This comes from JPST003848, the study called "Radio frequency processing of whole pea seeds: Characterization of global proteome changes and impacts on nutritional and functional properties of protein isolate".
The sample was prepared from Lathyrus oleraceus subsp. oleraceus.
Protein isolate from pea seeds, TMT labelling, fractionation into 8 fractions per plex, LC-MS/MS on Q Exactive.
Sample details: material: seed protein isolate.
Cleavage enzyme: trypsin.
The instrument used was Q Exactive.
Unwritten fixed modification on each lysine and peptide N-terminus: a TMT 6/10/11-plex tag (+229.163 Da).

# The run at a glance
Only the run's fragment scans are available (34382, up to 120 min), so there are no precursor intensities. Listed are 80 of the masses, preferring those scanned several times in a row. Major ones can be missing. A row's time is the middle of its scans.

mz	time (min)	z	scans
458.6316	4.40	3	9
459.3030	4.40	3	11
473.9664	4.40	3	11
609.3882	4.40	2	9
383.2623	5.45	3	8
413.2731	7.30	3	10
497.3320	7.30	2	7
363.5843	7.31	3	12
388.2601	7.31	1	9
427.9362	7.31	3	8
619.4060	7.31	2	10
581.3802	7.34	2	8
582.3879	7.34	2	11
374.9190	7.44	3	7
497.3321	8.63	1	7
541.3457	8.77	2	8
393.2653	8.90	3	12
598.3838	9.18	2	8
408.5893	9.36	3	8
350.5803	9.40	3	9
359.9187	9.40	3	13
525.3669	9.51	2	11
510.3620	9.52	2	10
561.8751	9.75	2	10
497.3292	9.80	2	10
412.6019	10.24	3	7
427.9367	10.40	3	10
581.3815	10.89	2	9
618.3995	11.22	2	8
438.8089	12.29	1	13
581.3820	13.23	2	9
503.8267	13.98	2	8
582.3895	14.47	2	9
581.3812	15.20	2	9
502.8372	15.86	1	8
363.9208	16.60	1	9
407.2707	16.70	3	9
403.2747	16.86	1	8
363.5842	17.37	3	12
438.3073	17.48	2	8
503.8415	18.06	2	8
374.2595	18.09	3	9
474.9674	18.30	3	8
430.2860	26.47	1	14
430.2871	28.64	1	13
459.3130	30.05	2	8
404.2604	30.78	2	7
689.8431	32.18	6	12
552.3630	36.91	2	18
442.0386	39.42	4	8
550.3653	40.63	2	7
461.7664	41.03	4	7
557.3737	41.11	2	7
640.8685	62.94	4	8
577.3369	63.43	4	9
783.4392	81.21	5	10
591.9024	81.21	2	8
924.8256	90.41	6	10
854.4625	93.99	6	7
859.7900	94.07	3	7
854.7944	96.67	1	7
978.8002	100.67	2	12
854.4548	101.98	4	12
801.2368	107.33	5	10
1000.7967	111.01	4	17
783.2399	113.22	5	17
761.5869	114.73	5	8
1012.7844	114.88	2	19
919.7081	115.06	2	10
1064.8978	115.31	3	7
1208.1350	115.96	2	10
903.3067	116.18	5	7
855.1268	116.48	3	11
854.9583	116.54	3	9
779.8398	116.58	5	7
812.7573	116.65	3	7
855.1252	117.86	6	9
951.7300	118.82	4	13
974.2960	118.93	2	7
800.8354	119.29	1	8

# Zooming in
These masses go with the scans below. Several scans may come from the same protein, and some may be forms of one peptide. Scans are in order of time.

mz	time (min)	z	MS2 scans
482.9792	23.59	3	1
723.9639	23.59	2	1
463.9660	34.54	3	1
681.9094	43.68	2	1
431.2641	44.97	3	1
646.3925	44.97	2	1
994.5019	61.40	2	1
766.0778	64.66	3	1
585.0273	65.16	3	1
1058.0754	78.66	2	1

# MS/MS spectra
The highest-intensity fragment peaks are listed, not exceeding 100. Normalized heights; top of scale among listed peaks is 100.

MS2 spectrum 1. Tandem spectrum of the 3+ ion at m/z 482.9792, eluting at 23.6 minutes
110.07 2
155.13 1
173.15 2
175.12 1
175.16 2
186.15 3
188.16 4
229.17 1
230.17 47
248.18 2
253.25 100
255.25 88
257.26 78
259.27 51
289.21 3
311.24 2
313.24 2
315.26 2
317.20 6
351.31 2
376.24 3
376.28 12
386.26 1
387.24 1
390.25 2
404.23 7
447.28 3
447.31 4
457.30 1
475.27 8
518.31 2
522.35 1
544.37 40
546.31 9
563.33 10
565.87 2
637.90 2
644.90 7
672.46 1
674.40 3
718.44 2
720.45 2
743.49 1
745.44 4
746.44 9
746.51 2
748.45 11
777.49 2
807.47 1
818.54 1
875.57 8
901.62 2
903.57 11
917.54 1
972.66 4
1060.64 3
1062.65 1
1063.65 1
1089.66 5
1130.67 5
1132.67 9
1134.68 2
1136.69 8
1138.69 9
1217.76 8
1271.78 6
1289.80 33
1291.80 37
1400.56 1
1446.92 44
ID: SSAAKPAK
How sure: high
Protein: H15 domain-containing protein (KIW84_032098, A0A9D5AW65)
Peaks accounted for: whole tag (230.17) | prec (1446.92) | y3 (544.37) | y1 (376.28) | b5 (903.57) | b4 (546.31) | a5 (875.57) | b3 (475.27) | b2 (404.23) | b1 (317.20) | y2 (447.31) | y5 (972.66) | a2 (376.24) | a3 (447.28) | a1 (289.21) | a4 (518.31) | y4 (901.62) | y7++ (565.87) | y6++ (522.35)

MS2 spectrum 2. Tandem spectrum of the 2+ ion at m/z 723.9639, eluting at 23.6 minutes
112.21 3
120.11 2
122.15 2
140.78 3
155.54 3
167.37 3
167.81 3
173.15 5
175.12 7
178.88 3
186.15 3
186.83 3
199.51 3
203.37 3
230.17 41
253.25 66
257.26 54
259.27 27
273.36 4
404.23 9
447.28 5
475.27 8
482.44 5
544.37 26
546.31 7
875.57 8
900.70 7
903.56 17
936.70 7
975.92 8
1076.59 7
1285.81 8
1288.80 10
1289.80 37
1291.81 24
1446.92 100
The same neutral mass as scan 1, in a different charge state and at about the same time. Shared peaks include that scan's b2, b3, b4, b5 and y3.
ID: SSAAKPAK
How sure: fairly high
Protein: H15 domain-containing protein (KIW84_032098, A0A9D5AW65)
Peaks accounted for: prec (1446.92) | whole tag (230.17) | y3 (544.37) | b5 (903.56) | b2 (404.23) | a5 (875.57) | b3 (475.27) | b4 (546.31) | a3 (447.28)

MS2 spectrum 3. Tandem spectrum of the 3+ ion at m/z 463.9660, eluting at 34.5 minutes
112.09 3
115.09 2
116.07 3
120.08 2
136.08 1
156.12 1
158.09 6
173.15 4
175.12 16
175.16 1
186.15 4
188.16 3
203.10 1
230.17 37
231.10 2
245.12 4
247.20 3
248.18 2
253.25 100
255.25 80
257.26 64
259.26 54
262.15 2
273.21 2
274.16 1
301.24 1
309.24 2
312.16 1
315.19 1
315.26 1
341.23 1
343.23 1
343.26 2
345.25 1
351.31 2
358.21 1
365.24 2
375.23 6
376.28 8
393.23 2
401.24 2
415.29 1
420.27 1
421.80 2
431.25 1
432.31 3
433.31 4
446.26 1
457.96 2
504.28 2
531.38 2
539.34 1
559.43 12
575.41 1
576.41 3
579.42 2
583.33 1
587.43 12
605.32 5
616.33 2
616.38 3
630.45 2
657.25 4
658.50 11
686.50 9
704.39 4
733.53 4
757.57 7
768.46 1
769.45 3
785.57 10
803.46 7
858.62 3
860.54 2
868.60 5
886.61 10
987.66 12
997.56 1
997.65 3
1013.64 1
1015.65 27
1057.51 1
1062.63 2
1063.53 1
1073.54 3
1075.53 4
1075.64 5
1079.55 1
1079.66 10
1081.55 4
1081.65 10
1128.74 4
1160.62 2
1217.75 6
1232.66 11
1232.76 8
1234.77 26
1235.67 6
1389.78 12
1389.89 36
ID: KVVTELSR
How sure: high
Protein: Chaperone protein ClpB1 (KIW84_041651, A0A9D4XAN9)
Peaks accounted for: whole tag (230.17) | prec (1389.89) | b5 (1015.65) | y1 (175.12) | a1 (559.43) | a5 (987.66) | b1 (587.43) | a2 (658.50) | b3 (785.57) | b4 (886.61) | b2 (686.50) | a3 (757.57) | y7 (803.46) | y3 (375.23) | y1-NH3 (158.09) | y5 (605.32) | b4-H2O (868.60) | y6 (704.39) | y2-NH3 (245.12) | b6 (1128.74) | a4 (858.62) | b5-H2O (997.65) | imm R-NH3 (112.09) | y4 (504.28) | y2 (262.15) | y7-H2O++ (393.23) | prec-H2O+++ (457.96) | y3-NH3 (358.21)

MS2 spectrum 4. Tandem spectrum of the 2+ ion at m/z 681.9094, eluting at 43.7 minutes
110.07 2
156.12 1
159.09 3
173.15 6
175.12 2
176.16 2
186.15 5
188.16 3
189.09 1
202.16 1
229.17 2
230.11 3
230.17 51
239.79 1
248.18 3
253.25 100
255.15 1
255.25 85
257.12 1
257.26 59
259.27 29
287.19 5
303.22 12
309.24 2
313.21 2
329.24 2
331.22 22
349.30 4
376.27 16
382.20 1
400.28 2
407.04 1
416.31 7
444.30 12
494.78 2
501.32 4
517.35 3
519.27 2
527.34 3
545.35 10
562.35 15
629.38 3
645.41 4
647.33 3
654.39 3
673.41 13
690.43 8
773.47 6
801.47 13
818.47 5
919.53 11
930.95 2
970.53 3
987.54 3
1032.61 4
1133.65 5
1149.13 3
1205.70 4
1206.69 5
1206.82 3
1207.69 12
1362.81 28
ID: TITQQWK
How sure: high
Protein: methylmalonate-semialdehyde dehydrogenase (CoA acylating) (KIW84_072668, A0A9D4VLW2)
Peaks accounted for: whole tag (230.17) | prec (1362.81) | b1 (331.22) | y1 (376.27) | y2 (562.35) | b5 (801.47) | b4 (673.41) | b2 (444.30) | a1 (303.22) | y5 (919.53) | b3 (545.35) | a2 (416.31) | a5 (773.47) | y4 (818.47) | a4 (645.41) | y6 (1032.61) | b3-H2O (527.34) | b6 (987.54) | imm W (159.09) | b6-NH3 (970.53) | a3 (517.35)

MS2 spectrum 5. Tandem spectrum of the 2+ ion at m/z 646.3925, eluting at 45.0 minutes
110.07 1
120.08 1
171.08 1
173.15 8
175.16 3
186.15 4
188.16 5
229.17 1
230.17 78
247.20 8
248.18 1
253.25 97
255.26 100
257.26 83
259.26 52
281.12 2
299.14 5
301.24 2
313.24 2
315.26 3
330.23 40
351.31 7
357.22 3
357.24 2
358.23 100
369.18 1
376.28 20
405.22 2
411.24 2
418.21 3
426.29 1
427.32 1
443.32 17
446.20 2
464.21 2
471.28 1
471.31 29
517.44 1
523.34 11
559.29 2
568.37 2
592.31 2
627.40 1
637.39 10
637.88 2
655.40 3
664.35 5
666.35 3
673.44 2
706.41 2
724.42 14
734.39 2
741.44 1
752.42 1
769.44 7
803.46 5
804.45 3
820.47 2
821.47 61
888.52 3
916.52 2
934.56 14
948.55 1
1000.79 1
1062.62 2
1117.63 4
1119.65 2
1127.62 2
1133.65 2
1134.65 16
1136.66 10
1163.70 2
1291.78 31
ID: QLPSNFK
How sure: high
Protein: H15 domain-containing protein (KIW84_032098, A0A9D5AW65)
Peaks accounted for: b1 (358.23) | whole tag (230.17) | y5 (821.47) | a1 (330.23) | prec (1291.78) | b2 (471.31) | y1 (376.28) | a2 (443.32) | y4 (724.42) | y6 (934.56) | y2 (523.34) | y3 (637.39) | b5 (769.44) | y5-H2O (803.46) | internal-PSN (299.14) | b4 (655.40) | a6 (888.52) | y5-NH3 (804.45) | b3 (568.37) | b6 (916.52) | internal-PSNF (446.20) | prec-NH3++ (637.88) | y4-H2O (706.41) | y5++ (411.24) | internal-PSN-H2O (281.12) | a5 (741.44) | a4 (627.40) | imm F (120.08)

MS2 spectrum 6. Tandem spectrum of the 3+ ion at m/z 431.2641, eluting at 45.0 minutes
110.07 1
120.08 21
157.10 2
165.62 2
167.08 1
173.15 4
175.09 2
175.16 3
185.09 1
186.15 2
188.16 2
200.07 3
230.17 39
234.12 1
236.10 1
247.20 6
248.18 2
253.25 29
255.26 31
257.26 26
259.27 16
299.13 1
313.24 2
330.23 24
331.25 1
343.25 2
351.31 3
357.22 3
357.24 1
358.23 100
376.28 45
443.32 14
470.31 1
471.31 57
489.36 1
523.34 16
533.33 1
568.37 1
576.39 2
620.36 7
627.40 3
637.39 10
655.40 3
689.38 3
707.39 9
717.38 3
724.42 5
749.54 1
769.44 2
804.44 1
Same neutral mass as scan 5, in a different charge state and at about the same time. Shared peaks include scan 5's b2, b3, b4, b5, y1, y2, y3 and y4.
ID: QLPSNFK
How sure: high
Protein: H15 domain-containing protein (KIW84_032098, A0A9D5AW65)
Peaks accounted for: b1 (358.23) | b2 (471.31) | y1 (376.28) | whole tag (230.17) | a1 (330.23) | imm F (120.08) | y2 (523.34) | a2 (443.32) | y3 (637.39) | y4-NH3 (707.39) | y3-NH3 (620.36) | y4 (724.42) | b4 (655.40) | a4 (627.40) | internal-PS-CO (157.10) | b5 (769.44) | internal-PS (185.09) | y5-NH3 (804.44) | internal-PS-H2O (167.08) | internal-PSN (299.13) | b3 (568.37)

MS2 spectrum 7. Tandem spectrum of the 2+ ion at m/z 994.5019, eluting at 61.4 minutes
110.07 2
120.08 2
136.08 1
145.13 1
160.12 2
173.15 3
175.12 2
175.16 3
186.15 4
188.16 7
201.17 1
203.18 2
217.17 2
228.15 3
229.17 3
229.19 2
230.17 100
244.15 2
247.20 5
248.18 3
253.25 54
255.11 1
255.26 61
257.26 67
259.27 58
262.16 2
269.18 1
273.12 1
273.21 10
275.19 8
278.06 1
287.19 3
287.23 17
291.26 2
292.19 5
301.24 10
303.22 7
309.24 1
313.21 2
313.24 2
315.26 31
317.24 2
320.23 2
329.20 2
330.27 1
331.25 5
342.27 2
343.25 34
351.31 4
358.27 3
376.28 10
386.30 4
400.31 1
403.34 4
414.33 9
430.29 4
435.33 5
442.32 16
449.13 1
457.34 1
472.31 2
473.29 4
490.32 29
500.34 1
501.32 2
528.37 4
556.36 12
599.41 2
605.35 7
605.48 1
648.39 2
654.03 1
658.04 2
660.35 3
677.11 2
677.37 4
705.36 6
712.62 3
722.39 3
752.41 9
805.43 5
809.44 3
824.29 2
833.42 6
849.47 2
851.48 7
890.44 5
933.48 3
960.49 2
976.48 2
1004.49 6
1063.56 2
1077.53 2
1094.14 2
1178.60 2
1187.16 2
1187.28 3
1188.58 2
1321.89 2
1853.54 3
ID: no reliable match

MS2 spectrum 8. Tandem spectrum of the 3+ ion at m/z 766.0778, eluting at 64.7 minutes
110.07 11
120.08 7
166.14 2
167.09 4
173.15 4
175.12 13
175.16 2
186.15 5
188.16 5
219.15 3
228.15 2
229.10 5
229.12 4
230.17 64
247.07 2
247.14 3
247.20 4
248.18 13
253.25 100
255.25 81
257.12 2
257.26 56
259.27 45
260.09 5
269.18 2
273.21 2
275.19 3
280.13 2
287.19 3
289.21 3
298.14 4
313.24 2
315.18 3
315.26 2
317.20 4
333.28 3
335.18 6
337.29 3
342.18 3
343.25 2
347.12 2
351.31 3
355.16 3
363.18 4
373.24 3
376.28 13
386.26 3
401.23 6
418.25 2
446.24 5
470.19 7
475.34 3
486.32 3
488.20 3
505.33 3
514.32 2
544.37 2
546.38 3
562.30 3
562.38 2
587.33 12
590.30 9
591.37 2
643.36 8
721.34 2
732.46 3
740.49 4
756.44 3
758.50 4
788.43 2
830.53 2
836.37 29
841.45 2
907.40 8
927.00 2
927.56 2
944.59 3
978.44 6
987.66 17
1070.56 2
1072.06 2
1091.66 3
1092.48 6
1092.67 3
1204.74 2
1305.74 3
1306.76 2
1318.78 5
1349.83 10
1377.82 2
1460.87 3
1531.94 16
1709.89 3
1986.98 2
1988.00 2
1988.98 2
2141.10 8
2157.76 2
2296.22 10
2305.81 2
ID: SEGSMDAANLFKPMLAR
How sure: high
Protein: Chaperone protein ClpB1 (KIW84_041651, A0A9D4XAN9)
Peaks accounted for: whole tag (230.17) | b6 (836.37) | y1 (175.12) | y5 (587.33) | prec (2296.22) | b4 (590.30) | b7 (907.40) | imm F (120.08) | b8 (978.44) | b9 (1092.48) | b2 (446.24) | y9 (1318.78) | b1 (317.20) | y11 (1460.87) | b12 (1709.89) | a1 (289.21) | y6 (944.59) | y7 (1091.66) | a4 (562.30) | b5 (721.34) | y6-NH3 (927.56) | a2 (418.25) | y8 (1204.74)

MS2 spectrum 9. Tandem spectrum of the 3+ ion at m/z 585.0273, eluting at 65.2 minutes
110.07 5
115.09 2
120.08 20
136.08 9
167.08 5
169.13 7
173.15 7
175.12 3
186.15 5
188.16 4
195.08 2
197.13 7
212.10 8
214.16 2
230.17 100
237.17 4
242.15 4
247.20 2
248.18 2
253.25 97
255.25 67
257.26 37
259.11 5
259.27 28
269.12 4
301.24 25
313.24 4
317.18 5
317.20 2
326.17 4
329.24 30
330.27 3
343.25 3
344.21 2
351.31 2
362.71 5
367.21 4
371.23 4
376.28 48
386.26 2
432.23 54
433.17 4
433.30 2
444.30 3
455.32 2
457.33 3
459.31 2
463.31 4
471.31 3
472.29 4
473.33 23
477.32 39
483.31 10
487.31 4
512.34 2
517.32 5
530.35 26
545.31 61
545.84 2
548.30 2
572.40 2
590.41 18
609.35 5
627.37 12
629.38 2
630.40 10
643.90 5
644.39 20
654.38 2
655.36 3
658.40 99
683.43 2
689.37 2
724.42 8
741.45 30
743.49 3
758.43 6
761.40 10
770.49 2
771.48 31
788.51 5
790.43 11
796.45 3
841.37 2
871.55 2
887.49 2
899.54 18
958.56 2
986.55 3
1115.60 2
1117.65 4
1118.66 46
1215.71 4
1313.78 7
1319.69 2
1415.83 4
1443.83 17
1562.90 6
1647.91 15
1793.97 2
ID: SDILIQIPNGPK
How sure: high
Protein: Chaperone protein ClpB1 (KIW84_041651, A0A9D4XAN9)
Peaks accounted for: whole tag (230.17) | b4 (658.40) | b3 (545.31) | b2 (432.23) | y1 (376.28) | b5 (771.48) | y5 (741.45) | y3 (530.35) | y2 (473.33) | y4 (644.39) | b6 (899.54) | y4-NH3 (627.37) | a4 (630.40) | y5-NH3 (724.42) | y5-NH3++ (362.71) | a3 (517.32) | y5++ (371.23) | y2++ (237.17) | internal-PNG (269.12) | a5 (743.49) | b1 (317.20) | a6 (871.55) | y2-H2O (455.32) | y3-H2O (512.34)

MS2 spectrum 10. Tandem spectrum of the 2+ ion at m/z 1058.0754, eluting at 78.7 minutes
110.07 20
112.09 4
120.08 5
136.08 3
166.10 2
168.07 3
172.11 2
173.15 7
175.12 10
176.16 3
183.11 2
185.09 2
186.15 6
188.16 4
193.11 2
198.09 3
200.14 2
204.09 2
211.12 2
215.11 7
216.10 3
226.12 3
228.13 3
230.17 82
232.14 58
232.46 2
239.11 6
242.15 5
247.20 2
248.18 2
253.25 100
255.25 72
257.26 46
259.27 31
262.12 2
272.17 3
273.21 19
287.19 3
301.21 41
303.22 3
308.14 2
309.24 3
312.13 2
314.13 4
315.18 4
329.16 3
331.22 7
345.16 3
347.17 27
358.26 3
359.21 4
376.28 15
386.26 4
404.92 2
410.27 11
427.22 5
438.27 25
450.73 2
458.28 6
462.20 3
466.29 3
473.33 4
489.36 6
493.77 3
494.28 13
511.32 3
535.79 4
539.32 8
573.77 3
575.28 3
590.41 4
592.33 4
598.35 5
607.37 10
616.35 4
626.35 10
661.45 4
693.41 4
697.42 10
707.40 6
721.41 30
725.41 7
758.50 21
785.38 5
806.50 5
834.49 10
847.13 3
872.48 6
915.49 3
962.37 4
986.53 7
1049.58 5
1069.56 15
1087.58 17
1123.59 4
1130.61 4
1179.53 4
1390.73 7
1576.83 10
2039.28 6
ID: AHTSVFNTLLQVLDDGR
How sure: high
Protein: Chaperone protein ClpB1 (KIW84_041651, A0A9D4XAN9)
Peaks accounted for: whole tag (230.17) | y2 (232.14) | b1 (301.21) | b11++ (721.41) | y3 (347.17) | b2 (438.27) | imm H (110.07) | a1 (273.21) | b8 (1087.58) | b8-H2O (1069.56) | a2 (410.27) | y1 (175.12) | y14 (1576.83) | b4 (626.35) | a5 (697.42) | b3 (539.32) | b5 (725.41) | b7 (986.53) | y2-NH3 (215.11) | y12 (1390.73) | b6 (872.48) | b5-H2O (707.40) | y7-NH3 (785.38) | imm F (120.08) | a4 (598.35) | imm R-NH3 (112.09) | y8 (915.49) | y5 (575.28) | a3 (511.32) | y4 (462.20) | y3-H2O (329.16)

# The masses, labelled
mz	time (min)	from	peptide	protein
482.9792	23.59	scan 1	SSAAKPAK	H15 domain-containing protein (A0A9D5AW65)
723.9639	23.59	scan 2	SSAAKPAK	H15 domain-containing protein (A0A9D5AW65)
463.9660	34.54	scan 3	KVVTELSR	Chaperone protein ClpB1 (A0A9D4XAN9)
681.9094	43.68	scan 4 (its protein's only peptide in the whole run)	TITQQWK	methylmalonate-semialdehyde dehydrogenase (CoA acylating) (A0A9D4VLW2) (rests on one peptide)
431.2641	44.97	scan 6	QLPSNFK	H15 domain-containing protein (A0A9D5AW65)
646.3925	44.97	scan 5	QLPSNFK	H15 domain-containing protein (A0A9D5AW65)
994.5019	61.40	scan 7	unlabelled	-
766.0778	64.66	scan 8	SEGSMDAANLFKPMLAR	Chaperone protein ClpB1 (A0A9D4XAN9)
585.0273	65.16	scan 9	SDILIQIPNGPK	Chaperone protein ClpB1 (A0A9D4XAN9)
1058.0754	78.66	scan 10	AHTSVFNTLLQVLDDGR	Chaperone protein ClpB1 (A0A9D4XAN9)

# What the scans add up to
- Scans 1, 2, 5 and 6: 2 peptides of H15 domain-containing protein (KIW84_032098, A0A9D5AW65). These scans cover residues 93-99 and 128-135 of its 298 residues.
- Scans 3, 8, 9 and 10: 4 peptides of Chaperone protein ClpB1 (KIW84_041651, A0A9D4XAN9). These scans cover residues 290-306, 686-702, 829-836 and 879-890 of its 912 residues.